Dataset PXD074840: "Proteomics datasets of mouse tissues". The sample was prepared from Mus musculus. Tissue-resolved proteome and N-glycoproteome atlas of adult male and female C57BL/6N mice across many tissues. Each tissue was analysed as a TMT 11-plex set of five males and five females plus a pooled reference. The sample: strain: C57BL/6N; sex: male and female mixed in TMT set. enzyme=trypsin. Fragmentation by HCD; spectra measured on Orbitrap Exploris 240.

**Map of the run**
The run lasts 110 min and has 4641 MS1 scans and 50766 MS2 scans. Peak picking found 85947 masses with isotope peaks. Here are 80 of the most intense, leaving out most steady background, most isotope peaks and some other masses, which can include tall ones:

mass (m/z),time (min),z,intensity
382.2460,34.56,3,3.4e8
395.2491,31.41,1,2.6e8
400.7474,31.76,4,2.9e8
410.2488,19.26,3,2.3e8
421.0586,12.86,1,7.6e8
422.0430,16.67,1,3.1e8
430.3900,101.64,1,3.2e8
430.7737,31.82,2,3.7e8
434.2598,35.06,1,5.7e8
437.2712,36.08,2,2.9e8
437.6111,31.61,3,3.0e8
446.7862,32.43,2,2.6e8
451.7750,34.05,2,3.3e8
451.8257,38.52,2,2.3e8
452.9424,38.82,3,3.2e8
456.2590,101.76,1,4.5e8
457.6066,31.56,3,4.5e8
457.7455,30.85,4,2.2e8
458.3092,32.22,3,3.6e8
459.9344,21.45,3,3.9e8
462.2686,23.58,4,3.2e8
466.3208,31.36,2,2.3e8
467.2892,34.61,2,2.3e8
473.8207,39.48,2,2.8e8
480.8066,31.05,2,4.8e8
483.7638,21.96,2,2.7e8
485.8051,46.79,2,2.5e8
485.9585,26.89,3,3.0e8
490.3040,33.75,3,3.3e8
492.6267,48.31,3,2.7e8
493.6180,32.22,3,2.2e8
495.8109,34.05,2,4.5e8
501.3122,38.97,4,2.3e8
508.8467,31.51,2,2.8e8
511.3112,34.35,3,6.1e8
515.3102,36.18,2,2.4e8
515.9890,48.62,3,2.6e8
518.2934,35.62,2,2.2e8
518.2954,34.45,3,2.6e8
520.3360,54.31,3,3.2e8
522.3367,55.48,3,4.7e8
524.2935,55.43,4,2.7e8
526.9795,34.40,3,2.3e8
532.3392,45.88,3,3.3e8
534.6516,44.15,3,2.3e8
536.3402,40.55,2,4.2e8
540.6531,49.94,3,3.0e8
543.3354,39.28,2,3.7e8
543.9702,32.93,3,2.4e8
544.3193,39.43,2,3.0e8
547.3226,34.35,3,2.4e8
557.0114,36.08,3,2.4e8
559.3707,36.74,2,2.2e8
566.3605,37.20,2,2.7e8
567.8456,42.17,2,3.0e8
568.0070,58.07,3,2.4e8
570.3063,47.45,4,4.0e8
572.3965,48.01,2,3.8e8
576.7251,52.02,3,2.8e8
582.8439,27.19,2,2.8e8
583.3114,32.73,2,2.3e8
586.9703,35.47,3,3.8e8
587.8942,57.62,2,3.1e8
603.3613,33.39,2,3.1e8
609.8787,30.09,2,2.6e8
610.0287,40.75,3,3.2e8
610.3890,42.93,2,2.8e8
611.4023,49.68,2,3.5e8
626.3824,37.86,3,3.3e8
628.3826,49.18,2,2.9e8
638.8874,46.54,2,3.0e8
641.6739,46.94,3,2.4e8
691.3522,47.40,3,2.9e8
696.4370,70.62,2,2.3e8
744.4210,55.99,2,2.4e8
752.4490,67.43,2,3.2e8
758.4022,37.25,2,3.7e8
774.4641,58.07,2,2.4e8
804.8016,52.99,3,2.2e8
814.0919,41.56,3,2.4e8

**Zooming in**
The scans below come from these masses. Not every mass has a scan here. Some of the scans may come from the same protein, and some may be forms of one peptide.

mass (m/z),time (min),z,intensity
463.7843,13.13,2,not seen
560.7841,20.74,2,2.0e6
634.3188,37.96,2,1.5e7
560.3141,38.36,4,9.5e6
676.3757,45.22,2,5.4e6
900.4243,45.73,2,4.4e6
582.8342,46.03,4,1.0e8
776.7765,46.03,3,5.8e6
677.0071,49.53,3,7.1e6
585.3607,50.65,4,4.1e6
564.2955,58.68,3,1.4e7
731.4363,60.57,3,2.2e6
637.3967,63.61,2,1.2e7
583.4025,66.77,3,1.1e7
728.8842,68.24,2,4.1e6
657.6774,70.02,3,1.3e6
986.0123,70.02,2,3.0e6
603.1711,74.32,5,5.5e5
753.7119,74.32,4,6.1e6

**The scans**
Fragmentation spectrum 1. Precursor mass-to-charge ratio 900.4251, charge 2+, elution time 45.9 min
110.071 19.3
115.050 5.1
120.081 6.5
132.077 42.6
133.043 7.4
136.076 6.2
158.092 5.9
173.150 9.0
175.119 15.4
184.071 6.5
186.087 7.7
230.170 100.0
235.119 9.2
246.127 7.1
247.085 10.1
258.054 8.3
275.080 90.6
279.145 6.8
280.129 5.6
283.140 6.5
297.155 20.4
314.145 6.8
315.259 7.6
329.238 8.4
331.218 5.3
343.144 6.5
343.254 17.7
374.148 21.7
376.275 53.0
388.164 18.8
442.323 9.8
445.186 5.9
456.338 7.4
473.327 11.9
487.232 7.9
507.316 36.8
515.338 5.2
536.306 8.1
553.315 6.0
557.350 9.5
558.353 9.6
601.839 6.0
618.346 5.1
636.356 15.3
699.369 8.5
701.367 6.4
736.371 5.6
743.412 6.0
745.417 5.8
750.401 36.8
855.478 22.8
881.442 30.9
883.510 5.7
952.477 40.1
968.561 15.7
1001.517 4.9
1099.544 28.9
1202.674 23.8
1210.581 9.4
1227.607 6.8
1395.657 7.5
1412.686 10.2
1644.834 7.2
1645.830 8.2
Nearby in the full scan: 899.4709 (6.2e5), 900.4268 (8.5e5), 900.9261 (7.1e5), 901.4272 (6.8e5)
Shortlist:
1) NC[+57.0215]IGQQFAMNEMK[+229.1629], 0.99
Peak annotations: 230.170 tag ion | 275.080 b2 | 376.275 y1 | 952.477 y6 | 507.316 y2 | 750.401 y4 | 881.442 y5 | 1099.544 y7 | 388.164 b3 | 636.356 y3 | 1412.686 y10 | 247.085 a2 | 1210.581 y8-NH3 | 258.054 b2-NH3 | 186.087 int. GQ | 1395.657 y10-NH3 | 133.043 imm C(cam) | 1227.607 y8 | 314.145 int. GQQ | 120.081 imm F | 445.186 b4 | 158.092 int. GQ-CO | 618.346 y3-H2O

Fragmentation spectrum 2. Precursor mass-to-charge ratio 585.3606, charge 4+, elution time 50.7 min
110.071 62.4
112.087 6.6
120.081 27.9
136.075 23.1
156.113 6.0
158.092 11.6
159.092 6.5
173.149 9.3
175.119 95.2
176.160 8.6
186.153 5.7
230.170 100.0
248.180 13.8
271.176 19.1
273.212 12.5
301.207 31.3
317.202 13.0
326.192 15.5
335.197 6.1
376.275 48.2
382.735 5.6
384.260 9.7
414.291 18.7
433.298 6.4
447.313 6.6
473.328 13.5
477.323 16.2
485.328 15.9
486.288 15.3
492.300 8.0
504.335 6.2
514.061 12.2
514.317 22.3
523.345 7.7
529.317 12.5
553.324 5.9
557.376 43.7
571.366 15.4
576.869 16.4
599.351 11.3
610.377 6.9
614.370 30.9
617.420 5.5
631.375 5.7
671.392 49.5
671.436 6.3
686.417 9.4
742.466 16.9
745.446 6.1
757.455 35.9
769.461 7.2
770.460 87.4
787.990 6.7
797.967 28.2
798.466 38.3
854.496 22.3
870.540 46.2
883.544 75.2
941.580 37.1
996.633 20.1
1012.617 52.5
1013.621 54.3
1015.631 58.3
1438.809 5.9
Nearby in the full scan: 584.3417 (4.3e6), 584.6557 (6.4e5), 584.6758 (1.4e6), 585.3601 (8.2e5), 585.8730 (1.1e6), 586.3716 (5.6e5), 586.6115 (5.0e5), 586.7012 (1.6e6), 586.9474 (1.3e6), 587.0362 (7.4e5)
Shortlist:
1) [+229.1629]-NGIHLYLK[+229.1629]PLGPGSGK[+229.1629], 0.90
Peak annotations: 230.170 tag ion | 110.071 imm H | 376.275 y1 | 136.075 imm Y | 514.317 b3 | 326.192 b4++ | 787.990 y11++ | 433.298 y2 | 382.735 b5++
Probable co-eluting peptide: [+229.1629]-ALAEGVLLR [z=2] - 175.119 y1 | 414.291 b2 | 485.328 b3 | 557.376 y5 | 614.370 b4 | 671.392 b5 | 686.417 y6 | 757.455 y7 | 770.460 b6 | 870.540 y8 | 883.544 b7 | 996.633 b8

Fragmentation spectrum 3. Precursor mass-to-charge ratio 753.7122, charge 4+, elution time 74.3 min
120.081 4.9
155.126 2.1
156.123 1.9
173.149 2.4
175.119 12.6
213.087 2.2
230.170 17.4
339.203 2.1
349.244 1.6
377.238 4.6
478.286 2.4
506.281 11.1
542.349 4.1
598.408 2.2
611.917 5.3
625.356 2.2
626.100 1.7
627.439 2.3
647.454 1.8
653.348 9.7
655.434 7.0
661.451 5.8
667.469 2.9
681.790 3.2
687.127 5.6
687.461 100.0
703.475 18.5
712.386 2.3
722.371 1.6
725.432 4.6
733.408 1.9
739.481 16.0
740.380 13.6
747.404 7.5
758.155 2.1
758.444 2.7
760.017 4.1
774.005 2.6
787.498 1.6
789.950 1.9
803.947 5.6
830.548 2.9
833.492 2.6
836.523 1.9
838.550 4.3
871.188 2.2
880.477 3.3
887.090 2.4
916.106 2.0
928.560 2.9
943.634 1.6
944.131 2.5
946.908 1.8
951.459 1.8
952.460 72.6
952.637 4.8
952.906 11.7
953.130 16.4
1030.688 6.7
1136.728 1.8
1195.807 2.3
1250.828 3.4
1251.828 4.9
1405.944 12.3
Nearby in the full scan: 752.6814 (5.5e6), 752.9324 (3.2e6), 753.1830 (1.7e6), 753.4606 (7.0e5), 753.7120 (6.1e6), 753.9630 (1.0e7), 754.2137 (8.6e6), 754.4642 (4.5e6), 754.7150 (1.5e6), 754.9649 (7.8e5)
Shortlist:
1) [+229.1629]-FEFSPDPSK[+229.1629]IPIK[+229.1629]VPQLILR, 0.99
Peak annotations: 687.461 y14+++ | 952.460 b6 | 703.475 y10++ | 230.170 tag ion | 739.481 y6 | 740.380 b4 | 175.119 y1 | 1405.944 y10 | 506.281 b2 | 653.348 b3 | 747.404 b9++ | 655.434 int. PSK[+229.1629]I | 1030.688 y14++ | 803.947 b10++ | 120.081 imm F | 377.238 b1 | 725.432 b13+++ | 838.550 y7 | 542.349 int. PSK[+229.1629] | 760.017 y11++ | 667.469 int. PIK[+229.1629]V | 833.492 b16+++ | 478.286 a2 | 1195.807 y8 | 712.386 a4 | 871.188 b17+++ | 598.408 y8++ | 625.356 a3 | 213.087 int. PD | 758.155 y16+++ | 339.203 int. PQL | 1136.728 y16++ | 626.100 y12+++ | 349.244 a1 | 722.371 b4-H2O

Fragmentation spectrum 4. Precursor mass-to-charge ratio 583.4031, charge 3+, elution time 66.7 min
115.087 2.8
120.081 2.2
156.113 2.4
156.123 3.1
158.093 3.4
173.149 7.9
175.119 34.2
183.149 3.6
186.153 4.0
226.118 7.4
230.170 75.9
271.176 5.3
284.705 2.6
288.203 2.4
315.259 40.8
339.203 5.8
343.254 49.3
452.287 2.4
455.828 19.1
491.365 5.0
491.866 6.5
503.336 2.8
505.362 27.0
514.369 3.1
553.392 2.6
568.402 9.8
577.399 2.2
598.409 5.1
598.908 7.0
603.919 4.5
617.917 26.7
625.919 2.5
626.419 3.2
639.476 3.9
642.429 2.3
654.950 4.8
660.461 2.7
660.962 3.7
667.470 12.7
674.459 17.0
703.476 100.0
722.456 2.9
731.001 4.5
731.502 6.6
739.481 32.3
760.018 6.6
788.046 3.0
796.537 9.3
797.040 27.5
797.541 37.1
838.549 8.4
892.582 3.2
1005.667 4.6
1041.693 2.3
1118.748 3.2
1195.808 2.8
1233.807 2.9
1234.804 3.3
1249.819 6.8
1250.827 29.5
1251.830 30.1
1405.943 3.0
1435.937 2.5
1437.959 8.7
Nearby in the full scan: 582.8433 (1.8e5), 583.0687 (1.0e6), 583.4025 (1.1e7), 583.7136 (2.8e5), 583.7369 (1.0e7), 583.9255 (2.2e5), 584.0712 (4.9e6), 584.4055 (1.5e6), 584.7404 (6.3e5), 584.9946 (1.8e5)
Relative to scan 3, the neutral mass is about 1263.63 Da lighter. Shared peaks include that scan's y1, y6, y7, y8, y8++, y10 and y10++.
Shortlist:
1) [+229.1629]-IPIK[+229.1629]VPQLILR, 0.99
Peak annotations: 703.476 y10++ | 230.170 tag ion | 343.254 b1 | 315.259 a1 | 175.119 y1 | 739.481 y6 | 505.362 b5++ | 617.917 b7++ | 455.828 b4++ | 674.459 b8++ | 667.470 int. PIK[+229.1629]V | 568.402 int. PIK[+229.1629] | 838.549 y7 | 226.118 int. PQ | 598.908 y8++ isotope | 731.502 b9++ isotope | 339.203 int. PQL | 271.176 y2-NH3 | 598.409 y8++ | 654.950 y9++ | 731.001 b9++ | 158.093 y1-NH3 | 892.582 int. PIK[+229.1629]VPQ | 514.369 y4 | 1405.943 y10 | 722.456 y6-NH3 | 1195.808 y8 | 553.392 b3 | 452.287 int. PQLI | 288.203 y2 | 642.429 y5 | 577.399 p-H2O+++

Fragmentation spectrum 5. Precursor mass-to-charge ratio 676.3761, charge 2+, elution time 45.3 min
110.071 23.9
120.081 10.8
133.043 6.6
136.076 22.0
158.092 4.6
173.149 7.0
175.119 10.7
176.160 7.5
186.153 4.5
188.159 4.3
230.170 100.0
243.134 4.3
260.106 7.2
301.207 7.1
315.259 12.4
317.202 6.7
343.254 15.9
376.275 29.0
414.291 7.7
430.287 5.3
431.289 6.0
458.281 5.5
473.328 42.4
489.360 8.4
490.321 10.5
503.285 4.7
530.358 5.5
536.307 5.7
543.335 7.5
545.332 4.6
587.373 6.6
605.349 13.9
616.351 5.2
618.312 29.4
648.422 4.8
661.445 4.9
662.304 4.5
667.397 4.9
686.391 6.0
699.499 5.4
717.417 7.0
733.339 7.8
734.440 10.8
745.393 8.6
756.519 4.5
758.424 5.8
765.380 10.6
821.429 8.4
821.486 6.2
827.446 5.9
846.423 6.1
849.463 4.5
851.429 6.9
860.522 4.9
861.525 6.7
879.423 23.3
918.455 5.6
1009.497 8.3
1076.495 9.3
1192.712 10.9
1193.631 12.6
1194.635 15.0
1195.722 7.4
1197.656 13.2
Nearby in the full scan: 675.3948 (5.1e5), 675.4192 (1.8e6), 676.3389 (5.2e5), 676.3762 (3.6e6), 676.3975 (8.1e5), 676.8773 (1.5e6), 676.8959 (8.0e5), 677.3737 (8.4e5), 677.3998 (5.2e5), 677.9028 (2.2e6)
Shortlist:
1) [+229.1629]-LC[+57.0215]DFNPK[+229.1629], 0.99
Peak annotations: 230.170 tag ion | 473.328 y2 | 618.312 b3 | 376.275 y1 | 879.423 b5 | 343.254 b1 | 315.259 a1 | 120.081 imm F | 734.440 y4 | 765.380 b4 | 1009.497 y6 | 717.417 y4-NH3 | 851.429 a5 | 587.373 y3 | 133.043 imm C(cam) | 503.285 b2 | 849.463 y5
Probable co-eluting peptide: [+229.1629]-AIESQC[+57.0215]YVIAAAQC[+57.0215]GR [z=3] - 175.119 y1 | 414.291 b2 | 543.335 b3 | 662.304 y6 | 733.339 y7 | 758.424 b5 | 846.423 y8 | 918.455 b6

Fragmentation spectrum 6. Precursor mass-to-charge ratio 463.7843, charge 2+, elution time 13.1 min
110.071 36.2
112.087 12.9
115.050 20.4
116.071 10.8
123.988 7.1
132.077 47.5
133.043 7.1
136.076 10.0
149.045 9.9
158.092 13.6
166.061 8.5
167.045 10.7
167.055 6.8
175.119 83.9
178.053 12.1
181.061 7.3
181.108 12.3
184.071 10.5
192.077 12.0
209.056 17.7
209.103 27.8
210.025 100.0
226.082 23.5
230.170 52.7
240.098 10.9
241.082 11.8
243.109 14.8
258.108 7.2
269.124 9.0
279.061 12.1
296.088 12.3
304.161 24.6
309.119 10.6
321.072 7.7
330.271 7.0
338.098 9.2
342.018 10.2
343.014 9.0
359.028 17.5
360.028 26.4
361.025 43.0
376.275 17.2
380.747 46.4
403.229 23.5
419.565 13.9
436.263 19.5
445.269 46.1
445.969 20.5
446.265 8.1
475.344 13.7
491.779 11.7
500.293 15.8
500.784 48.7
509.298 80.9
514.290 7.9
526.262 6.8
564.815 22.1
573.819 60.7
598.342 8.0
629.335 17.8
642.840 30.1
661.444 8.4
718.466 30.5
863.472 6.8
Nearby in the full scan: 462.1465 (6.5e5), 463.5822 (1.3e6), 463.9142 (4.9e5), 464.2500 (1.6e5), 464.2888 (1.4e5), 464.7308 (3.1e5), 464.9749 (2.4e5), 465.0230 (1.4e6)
Shortlist:
1) AHGSVVK[+229.1629], 0.60
Peak annotations: 230.170 tag ion | 110.071 imm H | 718.466 y5 | 209.103 b2 | 376.275 y1 | 475.344 y2 | 181.108 a2 | 661.444 y4

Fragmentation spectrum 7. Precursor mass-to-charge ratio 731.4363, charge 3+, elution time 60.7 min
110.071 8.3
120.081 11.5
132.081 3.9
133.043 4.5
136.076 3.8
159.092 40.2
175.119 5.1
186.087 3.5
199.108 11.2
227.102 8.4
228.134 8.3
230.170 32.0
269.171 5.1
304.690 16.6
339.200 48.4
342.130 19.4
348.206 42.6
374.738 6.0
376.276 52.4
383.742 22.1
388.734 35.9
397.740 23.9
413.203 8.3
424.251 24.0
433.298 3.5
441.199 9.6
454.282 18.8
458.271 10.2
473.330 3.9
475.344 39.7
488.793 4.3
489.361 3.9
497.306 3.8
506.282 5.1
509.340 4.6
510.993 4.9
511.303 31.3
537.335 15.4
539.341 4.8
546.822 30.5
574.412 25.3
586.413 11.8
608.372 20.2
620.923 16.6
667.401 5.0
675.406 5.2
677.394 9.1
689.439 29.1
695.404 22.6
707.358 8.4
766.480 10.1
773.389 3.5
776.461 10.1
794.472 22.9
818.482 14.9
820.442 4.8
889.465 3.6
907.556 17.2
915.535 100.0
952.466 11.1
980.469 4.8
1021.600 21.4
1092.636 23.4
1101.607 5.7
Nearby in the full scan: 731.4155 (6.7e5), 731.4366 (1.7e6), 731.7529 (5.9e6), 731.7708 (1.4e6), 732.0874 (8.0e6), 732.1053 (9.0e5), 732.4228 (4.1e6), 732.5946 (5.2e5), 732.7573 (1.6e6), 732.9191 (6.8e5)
Relative to scan 3, the neutral mass is about 819.53 Da lighter. The peaks in common include that scan's b2 and b6. Moved by the same mass, divided by the ion's charge: that scan's y8 to 376.276 (y1 here), y10 to 586.413 (y3 here), y14++ to 620.923 (y7++ here).
Shortlist:
1) [+229.1629]-FEFSPDPSK[+229.1629]IPIK[+229.1629], 0.90
Peak annotations: 376.276 y1 | 230.170 tag ion | 620.923 y7++ | 586.413 y3 | 120.081 imm F | 952.466 b6 | 506.282 b2 | 489.361 y2
Probable co-eluting peptide: [+229.1629]-GHIASVLNAWPEDVVK[+229.1629] [z=3] - 424.251 b2 | 475.344 y2 | 537.335 b3 | 574.412 y3 | 608.372 b4 | 689.439 y4 | 695.404 b5 | 794.472 b6 | 818.482 y5 | 907.556 b7 | 915.535 y6 | 1021.600 b8 | 1092.636 b9

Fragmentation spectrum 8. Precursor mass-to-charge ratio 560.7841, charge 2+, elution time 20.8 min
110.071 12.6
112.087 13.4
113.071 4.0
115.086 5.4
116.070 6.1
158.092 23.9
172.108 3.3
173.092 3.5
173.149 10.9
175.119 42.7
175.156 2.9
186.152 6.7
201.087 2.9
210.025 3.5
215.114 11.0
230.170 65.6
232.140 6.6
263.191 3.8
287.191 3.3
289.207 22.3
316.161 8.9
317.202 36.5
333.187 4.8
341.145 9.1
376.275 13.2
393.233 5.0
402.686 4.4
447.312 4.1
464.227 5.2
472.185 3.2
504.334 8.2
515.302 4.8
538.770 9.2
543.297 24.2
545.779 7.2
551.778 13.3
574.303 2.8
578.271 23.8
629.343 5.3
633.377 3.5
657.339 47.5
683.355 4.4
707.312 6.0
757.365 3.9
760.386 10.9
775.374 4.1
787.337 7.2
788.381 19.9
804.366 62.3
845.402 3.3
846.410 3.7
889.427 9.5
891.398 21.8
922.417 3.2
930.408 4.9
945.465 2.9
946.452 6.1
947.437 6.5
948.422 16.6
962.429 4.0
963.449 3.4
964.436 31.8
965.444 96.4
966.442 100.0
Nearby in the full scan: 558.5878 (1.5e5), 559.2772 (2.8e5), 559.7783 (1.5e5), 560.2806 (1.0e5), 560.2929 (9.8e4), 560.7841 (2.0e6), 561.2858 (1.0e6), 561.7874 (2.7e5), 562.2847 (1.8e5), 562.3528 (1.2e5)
Shortlist:
1) [+229.1629]-SPENMTGR, 0.99
Peak annotations: 230.170 tag ion | 804.366 y7 | 657.339 b4 | 175.119 y1 | 317.202 b1 | 543.297 b3 | 158.092 y1-NH3 | 578.271 y5 | 289.207 a1 | 788.381 b5 | 112.087 imm R-NH3 | 551.778 p-H2O++ | 215.114 y2-NH3 | 760.386 a5 | 889.427 b6 | 341.145 int. PEN | 316.161 y3-NH3 | 787.337 y7-NH3 | 232.140 y2 | 946.452 b7 | 707.312 y6 | 629.343 a4 | 464.227 y4 | 515.302 a3 | 333.187 y3 | 402.686 y7++ | 472.185 int. PENM

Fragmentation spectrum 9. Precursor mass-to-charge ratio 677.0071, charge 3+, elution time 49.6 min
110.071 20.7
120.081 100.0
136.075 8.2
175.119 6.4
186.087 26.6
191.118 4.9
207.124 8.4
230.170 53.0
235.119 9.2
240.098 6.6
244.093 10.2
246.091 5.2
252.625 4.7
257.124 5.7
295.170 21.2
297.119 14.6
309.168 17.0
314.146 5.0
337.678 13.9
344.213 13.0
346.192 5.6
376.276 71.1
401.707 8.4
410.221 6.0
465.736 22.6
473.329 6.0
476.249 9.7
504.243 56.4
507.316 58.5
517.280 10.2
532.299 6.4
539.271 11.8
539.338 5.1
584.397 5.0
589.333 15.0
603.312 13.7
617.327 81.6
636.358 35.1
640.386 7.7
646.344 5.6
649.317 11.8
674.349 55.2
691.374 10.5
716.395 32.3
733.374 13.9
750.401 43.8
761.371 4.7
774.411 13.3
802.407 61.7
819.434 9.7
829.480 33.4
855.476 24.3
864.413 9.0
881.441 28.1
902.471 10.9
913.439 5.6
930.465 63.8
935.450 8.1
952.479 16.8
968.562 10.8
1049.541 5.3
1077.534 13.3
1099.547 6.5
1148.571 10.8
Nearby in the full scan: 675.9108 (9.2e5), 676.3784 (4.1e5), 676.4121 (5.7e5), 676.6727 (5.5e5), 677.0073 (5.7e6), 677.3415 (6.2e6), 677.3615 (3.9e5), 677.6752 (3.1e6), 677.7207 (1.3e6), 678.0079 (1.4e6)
Relative to scan 1, this peptide measures about 229.16 Da heavier. Shared peaks include that scan's y1, y2, y3, y4, y5, y6 and y7. Shifted by that mass: scan 1's b2 to 504.243, b3 to 617.327, b4 to 674.349.
Shortlist:
1) [+229.1629]-NC[+57.0215]IGQQFAMNEMK[+229.1629], 0.99
Peak annotations: 120.081 imm F | 617.327 b3 | 376.276 y1 | 930.465 b6 | 802.407 b5 | 507.316 y2 | 504.243 b2 | 674.349 b4 | 230.170 tag ion | 750.401 y4 | 636.358 y3 | 881.441 y5 | 186.087 int. GQ | 952.479 y6 | 589.333 a3 | 733.374 y4-NH3 | 1077.534 b7 | 774.411 a5 | 344.213 b1 | 902.471 a6 | 1148.571 b8 | 244.093 int. NE | 476.249 a2 | 864.413 y5-NH3 | 935.450 y6-NH3 | 1099.547 y7 | 257.124 int. QQ | 913.439 b6-NH3 | 1049.541 a7 | 246.091 int. MN | 314.146 int. GQQ
Probable co-eluting peptide: [+229.1629]-NC[+57.0215]VILPHIGSATYK[+229.1629] [z=3] - 539.338 y2 | 603.312 b3 | 640.386 y3 | 716.395 b4 | 829.480 b5 | 855.476 y6 | 968.562 y7

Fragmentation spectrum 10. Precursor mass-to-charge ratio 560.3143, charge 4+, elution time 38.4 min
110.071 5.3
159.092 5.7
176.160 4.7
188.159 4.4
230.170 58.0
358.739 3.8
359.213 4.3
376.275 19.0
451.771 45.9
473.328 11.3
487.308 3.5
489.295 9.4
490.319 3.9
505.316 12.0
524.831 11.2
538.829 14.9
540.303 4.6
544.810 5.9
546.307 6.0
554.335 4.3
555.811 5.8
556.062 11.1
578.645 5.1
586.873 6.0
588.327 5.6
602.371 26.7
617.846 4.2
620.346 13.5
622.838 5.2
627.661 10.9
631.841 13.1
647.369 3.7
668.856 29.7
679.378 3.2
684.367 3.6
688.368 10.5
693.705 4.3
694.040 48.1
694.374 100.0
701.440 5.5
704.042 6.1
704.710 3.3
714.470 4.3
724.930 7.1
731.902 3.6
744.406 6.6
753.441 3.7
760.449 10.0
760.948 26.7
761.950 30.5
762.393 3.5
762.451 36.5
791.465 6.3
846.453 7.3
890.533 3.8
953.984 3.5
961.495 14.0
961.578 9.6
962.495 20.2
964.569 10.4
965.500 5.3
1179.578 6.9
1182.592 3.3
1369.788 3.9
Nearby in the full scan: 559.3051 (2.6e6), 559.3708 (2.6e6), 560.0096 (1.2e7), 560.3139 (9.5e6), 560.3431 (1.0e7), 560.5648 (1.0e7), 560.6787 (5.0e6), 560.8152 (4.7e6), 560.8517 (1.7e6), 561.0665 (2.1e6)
Shortlist:
1) [+229.1629]-EK[+229.1629]ADWSSLSRDEK[+229.1629], 0.99
Peak annotations: 230.170 tag ion | 451.771 b4++ | 668.856 y9++ | 376.275 y1 | 620.346 y3 | 631.841 b7++ | 505.316 y2 | 556.062 p-NH3++++ | 846.453 y5-NH3 | 544.810 b5++ | 555.811 p-H2O++++ | 159.092 imm W | 588.327 b6++ | 622.838 b7-H2O++ | 578.645 b11+++ | 540.303 b10+++ | 359.213 b1 | 358.739 b2++ | 731.902 b9++ | 487.308 y2-H2O | 679.378 b8-H2O++

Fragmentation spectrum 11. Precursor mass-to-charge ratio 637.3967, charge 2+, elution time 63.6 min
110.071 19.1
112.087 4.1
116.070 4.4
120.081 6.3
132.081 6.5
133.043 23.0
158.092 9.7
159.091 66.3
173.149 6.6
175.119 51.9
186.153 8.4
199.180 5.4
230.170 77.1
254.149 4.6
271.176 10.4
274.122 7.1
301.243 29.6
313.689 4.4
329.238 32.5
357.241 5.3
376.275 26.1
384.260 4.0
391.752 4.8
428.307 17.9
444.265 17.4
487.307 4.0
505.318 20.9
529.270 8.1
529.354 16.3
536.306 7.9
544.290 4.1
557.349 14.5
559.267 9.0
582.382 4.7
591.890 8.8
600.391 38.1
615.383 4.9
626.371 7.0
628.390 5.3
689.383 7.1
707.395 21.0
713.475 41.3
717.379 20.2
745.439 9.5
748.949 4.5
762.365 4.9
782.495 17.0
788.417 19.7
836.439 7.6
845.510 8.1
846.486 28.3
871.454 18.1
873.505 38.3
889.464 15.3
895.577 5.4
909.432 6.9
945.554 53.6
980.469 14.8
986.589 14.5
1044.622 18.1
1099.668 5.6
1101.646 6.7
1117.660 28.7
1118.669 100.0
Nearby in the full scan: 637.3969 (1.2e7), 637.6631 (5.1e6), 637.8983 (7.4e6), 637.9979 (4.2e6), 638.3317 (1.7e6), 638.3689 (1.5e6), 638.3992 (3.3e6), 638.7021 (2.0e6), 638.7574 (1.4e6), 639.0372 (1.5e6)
Shortlist:
1) [+229.1629]-VVTALC[+57.0215]LLR, 0.99
Peak annotations: 230.170 tag ion | 945.554 y8 | 175.119 y1 | 713.475 b5 | 873.505 b6 | 600.391 b4 | 329.238 b1 | 301.243 a1 | 846.486 y7 | 133.043 imm C(cam) | 428.307 b2 | 529.354 b3 | 986.589 b7 | 271.176 y2-NH3 | 158.092 y1-NH3 | 745.439 y6 | 845.510 a6 | 1099.668 b8 | 628.390 p-H2O++ | 582.382 b4-H2O | 544.290 y4-NH3 | 112.087 imm R-NH3 | 384.260 y3-NH3

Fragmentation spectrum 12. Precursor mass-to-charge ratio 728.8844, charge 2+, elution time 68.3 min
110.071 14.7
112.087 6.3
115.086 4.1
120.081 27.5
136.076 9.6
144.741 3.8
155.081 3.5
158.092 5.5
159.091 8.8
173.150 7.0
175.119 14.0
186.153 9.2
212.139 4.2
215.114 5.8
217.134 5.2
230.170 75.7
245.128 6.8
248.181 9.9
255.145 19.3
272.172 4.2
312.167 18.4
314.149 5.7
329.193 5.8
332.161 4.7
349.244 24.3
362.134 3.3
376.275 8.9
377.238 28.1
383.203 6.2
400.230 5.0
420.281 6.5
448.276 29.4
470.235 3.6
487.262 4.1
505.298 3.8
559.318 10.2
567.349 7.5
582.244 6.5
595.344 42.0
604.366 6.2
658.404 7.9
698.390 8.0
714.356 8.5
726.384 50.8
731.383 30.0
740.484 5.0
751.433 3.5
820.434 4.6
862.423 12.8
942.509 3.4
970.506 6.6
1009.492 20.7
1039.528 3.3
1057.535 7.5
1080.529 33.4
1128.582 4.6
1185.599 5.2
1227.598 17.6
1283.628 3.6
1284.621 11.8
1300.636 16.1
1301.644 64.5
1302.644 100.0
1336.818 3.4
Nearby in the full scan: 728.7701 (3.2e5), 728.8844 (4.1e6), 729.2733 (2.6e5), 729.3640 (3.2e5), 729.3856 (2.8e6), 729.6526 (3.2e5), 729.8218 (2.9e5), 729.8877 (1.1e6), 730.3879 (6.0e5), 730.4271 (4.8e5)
Shortlist:
1) [+229.1629]-FAFMPFSAGPR, 0.99
Peak annotations: 230.170 tag ion | 726.384 b4 | 595.344 b3 | 1080.529 y10 | 731.383 y7 | 448.276 b2 | 377.238 b1 | 120.081 imm F | 349.244 a1 | 1009.492 y9 | 255.145 y2-NH3 | 312.167 y3-NH3 | 175.119 y1 | 862.423 y8 | 714.356 y7-NH3 | 698.390 a4 | 567.349 a3 | 1057.535 b7 | 245.128 int. PF | 970.506 b6 | 420.281 a2 | 112.087 imm R-NH3 | 383.203 y4-NH3 | 329.193 y3 | 314.149 int. PFS-H2O | 158.092 y1-NH3 | 217.134 int. PF-CO | 1185.599 b9 | 400.230 y4 | 332.161 int. PFS | 1128.582 b8 | 272.172 y2 | 487.262 y5 | 470.235 y5-NH3 | 155.081 int. GP | 942.509 a6 | 1039.528 b7-H2O

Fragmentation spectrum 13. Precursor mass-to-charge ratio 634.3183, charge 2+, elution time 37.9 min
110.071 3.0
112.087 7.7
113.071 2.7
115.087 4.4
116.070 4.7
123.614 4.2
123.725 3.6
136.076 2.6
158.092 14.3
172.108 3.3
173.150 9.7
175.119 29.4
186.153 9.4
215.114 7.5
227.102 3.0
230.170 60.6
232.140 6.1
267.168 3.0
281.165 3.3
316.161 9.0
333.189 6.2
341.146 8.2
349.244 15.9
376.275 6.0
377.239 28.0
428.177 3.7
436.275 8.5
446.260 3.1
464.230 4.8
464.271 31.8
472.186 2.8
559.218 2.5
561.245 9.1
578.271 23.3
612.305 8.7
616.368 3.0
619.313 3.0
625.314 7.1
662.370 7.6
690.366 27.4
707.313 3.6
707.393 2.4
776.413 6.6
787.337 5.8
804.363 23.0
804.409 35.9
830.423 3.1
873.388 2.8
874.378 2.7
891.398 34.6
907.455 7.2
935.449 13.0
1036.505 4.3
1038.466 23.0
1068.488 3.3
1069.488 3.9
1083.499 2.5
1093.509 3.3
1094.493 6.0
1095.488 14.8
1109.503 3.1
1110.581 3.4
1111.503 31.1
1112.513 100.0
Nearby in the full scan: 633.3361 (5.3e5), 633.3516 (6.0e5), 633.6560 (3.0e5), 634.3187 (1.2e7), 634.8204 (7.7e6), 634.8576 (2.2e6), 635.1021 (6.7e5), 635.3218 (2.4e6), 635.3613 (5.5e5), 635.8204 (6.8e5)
Relative to scan 8, the neutral mass is about 147.07 Da heavier. Shared peaks include scan 8's y1, y2, y3, y4, y5, y6 and y7. Shifted by that mass: scan 8's b1 to 464.271 (b2 here), b3 to 690.366 (b4 here), b4 to 804.409 (b5 here), b5 to 935.449 (b6 here), b6 to 1036.505 (b7 here).
Shortlist:
1) [+229.1629]-FSPENMTGR, 0.99
Peak annotations: 230.170 tag ion | 804.409 b5 | 891.398 y8 | 464.271 b2 | 175.119 y1 | 377.239 b1 | 690.366 b4 | 578.271 y5 | 804.363 y7 | 349.244 a1 | 158.092 y1-NH3 | 935.449 b6 | 561.245 y5-NH3 | 316.161 y3-NH3 | 436.275 a2 | 341.146 int. PEN | 112.087 imm R-NH3 | 662.370 a4 | 215.114 y2-NH3 | 907.455 a6 | 625.314 p-H2O++ | 776.413 a5 | 333.189 y3 | 232.140 y2 | 787.337 y7-NH3 | 464.230 y4 | 1036.505 b7 | 428.177 int. SPEN | 707.313 y6 | 1093.509 b8 | 446.260 b2-H2O | 227.102 int. PE | 873.388 y8-H2O | 472.186 int. PENM | 874.378 y8-NH3

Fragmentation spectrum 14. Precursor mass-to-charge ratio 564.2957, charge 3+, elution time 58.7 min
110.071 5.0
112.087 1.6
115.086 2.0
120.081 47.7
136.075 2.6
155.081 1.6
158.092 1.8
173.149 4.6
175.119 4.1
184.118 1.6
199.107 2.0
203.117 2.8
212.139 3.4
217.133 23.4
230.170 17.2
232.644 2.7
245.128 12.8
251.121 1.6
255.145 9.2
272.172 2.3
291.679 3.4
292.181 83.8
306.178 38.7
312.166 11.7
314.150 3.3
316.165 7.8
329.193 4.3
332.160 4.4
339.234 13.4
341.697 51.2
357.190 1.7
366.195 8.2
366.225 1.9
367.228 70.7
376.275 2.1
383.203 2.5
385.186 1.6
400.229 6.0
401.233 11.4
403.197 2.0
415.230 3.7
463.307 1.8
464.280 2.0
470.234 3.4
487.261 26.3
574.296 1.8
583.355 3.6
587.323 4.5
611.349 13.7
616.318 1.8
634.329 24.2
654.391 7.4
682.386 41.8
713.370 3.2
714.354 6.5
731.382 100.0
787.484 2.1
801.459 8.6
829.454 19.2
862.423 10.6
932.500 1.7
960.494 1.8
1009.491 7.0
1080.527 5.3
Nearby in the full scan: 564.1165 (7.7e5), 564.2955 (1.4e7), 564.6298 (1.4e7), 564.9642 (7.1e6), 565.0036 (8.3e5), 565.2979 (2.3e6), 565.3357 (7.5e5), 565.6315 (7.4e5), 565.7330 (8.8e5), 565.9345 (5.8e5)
Compared with scan 12, this peptide measures about 234.11 Da heavier. Recurring here: scan 12's y2, y3, y4, y5, y7, y8, y9 and y10. Moved by the same mass: that scan's b1 to 611.349 (b3 here), b2 to 682.386 (b4 here), b3 to 829.454 (b5 here), b4 to 960.494 (b6 here).
Shortlist:
1) [+229.1629]-HPFAFMPFSAGPR, 0.99
Peak annotations: 731.382 y7 | 367.228 b1 | 341.697 b4++ | 120.081 imm F | 682.386 b4 | 306.178 b3++ | 487.261 y5 | 634.329 y6 | 217.133 int. PF-CO | 829.454 b5 | 230.170 tag ion | 611.349 b3 | 339.234 a1 | 245.128 int. PF | 312.166 y3-NH3 | 862.423 y8 | 255.145 y2-NH3 | 801.459 a5 | 366.195 y7++ | 316.165 int. PFA | 654.391 a4 | 1009.491 y9 | 714.354 y7-NH3 | 400.229 y4 | 1080.527 y10 | 110.071 imm H | 332.160 int. PFS | 329.193 y3 | 175.119 y1 | 415.230 b5++ | 583.355 a3 | 470.234 y5-NH3 | 314.150 int. PFS-H2O | 713.370 y7-H2O | 232.644 b2++ | 383.203 y4-NH3 | 272.172 y2 | 403.197 int. PFSA | 464.280 b2 | 158.092 y1-NH3 | 960.494 b6 | 616.318 y6-H2O | 932.500 a6 | 357.190 y7-H2O++ | 155.081 int. GP | 112.087 imm R-NH3 | 184.118 b1++

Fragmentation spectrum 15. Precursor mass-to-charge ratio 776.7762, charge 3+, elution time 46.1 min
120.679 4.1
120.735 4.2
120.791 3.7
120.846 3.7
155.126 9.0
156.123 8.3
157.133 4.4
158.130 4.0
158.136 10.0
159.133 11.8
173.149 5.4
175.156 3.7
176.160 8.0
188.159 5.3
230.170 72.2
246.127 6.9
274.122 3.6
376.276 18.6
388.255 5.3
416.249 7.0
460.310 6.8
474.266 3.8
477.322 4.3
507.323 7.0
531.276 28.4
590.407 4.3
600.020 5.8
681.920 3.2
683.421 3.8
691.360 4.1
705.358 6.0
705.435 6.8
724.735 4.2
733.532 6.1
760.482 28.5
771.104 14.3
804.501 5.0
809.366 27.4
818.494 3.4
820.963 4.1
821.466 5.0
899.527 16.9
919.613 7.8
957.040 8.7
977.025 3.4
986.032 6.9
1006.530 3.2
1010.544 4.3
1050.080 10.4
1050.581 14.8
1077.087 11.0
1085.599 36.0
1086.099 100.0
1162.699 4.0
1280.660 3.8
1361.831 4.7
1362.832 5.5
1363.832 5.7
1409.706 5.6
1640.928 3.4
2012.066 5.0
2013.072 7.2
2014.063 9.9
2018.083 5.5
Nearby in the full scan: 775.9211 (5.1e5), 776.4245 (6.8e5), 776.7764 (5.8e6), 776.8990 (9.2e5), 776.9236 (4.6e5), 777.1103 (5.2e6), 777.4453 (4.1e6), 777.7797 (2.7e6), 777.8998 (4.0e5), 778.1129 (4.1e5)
Shortlist:
1) [+229.1629]-WDYDK[+229.1629]NEWK[+229.1629]K[+229.1629], 0.99
Peak annotations: 230.170 tag ion | 760.482 y6++ | 531.276 b2 | 809.366 b4 | 376.276 y1 | 899.527 y8++ | 771.104 p-NH3+++ | 957.040 y9++ | 919.613 y3 | 416.249 b1 | 460.310 y3++ | 733.532 y2 | 705.358 b7++ | 600.020 y8+++ | 1409.706 b7 | 388.255 a1 | 1162.699 y5 | 1280.660 b6 | 977.025 b9++

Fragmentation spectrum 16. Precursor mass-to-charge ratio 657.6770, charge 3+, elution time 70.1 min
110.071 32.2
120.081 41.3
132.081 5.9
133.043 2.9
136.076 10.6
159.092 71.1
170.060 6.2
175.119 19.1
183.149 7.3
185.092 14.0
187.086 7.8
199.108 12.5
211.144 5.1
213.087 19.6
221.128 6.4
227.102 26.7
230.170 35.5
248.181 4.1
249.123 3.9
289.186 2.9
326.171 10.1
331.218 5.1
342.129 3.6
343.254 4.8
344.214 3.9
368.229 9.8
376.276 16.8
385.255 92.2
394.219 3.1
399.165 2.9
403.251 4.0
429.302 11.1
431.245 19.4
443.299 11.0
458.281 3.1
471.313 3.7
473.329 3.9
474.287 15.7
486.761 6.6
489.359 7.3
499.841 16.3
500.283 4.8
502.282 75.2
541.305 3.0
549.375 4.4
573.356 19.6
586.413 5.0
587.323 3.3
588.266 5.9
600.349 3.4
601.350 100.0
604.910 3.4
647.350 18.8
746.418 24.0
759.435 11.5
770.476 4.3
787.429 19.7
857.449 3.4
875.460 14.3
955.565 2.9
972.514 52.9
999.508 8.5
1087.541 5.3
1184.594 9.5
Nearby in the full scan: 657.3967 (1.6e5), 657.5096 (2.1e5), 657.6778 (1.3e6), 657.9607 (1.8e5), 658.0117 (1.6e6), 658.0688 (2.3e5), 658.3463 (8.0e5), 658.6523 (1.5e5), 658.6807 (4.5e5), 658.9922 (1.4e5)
Shortlist:
1) [+229.1629]-NSAVWPDPEVFDPLR, 0.99
Peak annotations: 601.350 b4 | 385.255 y3 | 502.282 b3 | 159.092 imm W | 972.514 y8 | 120.081 imm F | 230.170 tag ion | 227.102 int. PE | 746.418 y6 | 787.429 b5 | 213.087 int. PD | 573.356 a4 | 431.245 b2 | 175.119 y1 | 647.350 y5 | 474.287 a3 | 875.460 y7 | 185.092 int. PD-CO | 199.108 int. PE-CO | 759.435 a5 | 326.171 int. PEV | 368.229 y3-NH3 | 1184.594 y10 | 999.508 b7 | 183.149 int. PL-CO | 486.761 y8++ | 588.266 int. PEVFD | 1087.541 y9 | 211.144 int. PL | 500.283 y4 | 403.251 a2 | 344.214 b1 | 342.129 int. DPE | 857.449 y7-H2O | 399.165 int. WPD

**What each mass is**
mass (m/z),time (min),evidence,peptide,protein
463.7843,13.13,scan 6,AHGSVVK[+229.1629] (uncertain),"Cox4i1, if the peptide is right"
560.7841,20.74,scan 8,[+229.1629]-SPENMTGR,Cyp4b1
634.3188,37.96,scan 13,[+229.1629]-FSPENMTGR,Cyp4b1
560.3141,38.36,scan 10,[+229.1629]-EK[+229.1629]ADWSSLSRDEK[+229.1629],Cox4i1
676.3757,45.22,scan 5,[+229.1629]-LC[+57.0215]DFNPK[+229.1629],Clta (or a close relative)
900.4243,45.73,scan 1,NC[+57.0215]IGQQFAMNEMK[+229.1629],Cyp4b1
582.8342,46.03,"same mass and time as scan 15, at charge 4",[+229.1629]-WDYDK[+229.1629]NEWK[+229.1629]K[+229.1629],Cox4i1
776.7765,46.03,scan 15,[+229.1629]-WDYDK[+229.1629]NEWK[+229.1629]K[+229.1629],Cox4i1
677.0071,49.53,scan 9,[+229.1629]-NC[+57.0215]IGQQFAMNEMK[+229.1629],Cyp4b1
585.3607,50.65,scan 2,[+229.1629]-NGIHLYLK[+229.1629]PLGPGSGK[+229.1629],Cyp4b1
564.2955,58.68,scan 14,[+229.1629]-HPFAFMPFSAGPR,Cyp4b1
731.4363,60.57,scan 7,[+229.1629]-FEFSPDPSK[+229.1629]IPIK[+229.1629],Cyp4b1
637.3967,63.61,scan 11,[+229.1629]-VVTALC[+57.0215]LLR,Cyp4b1
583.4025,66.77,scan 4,[+229.1629]-IPIK[+229.1629]VPQLILR,Cyp4b1
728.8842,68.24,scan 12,[+229.1629]-FAFMPFSAGPR,Cyp4b1
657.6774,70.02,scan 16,[+229.1629]-NSAVWPDPEVFDPLR,Cyp4b1
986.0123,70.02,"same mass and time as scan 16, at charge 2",[+229.1629]-NSAVWPDPEVFDPLR,Cyp4b1
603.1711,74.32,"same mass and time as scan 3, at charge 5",[+229.1629]-FEFSPDPSK[+229.1629]IPIK[+229.1629]VPQLILR,Cyp4b1
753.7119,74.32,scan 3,[+229.1629]-FEFSPDPSK[+229.1629]IPIK[+229.1629]VPQLILR,Cyp4b1

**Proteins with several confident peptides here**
- Scans 1, 2, 3, 4, 7, 8, 9, 11, 12, 13, 14 and 16: 11 peptides of Cytochrome P450 4B1 (Cyp4b1, Q64462). These scans cover residues 415-493 and 496-511 of its 511 residues.
- Scans 10 and 15: 2 peptides of Cytochrome c oxidase subunit 4 isoform 1, mitochondrial (Cox4i1, P19783). These scans cover residues 66-78 and 160-169 of its 169 residues. Scan 6 may belong here too.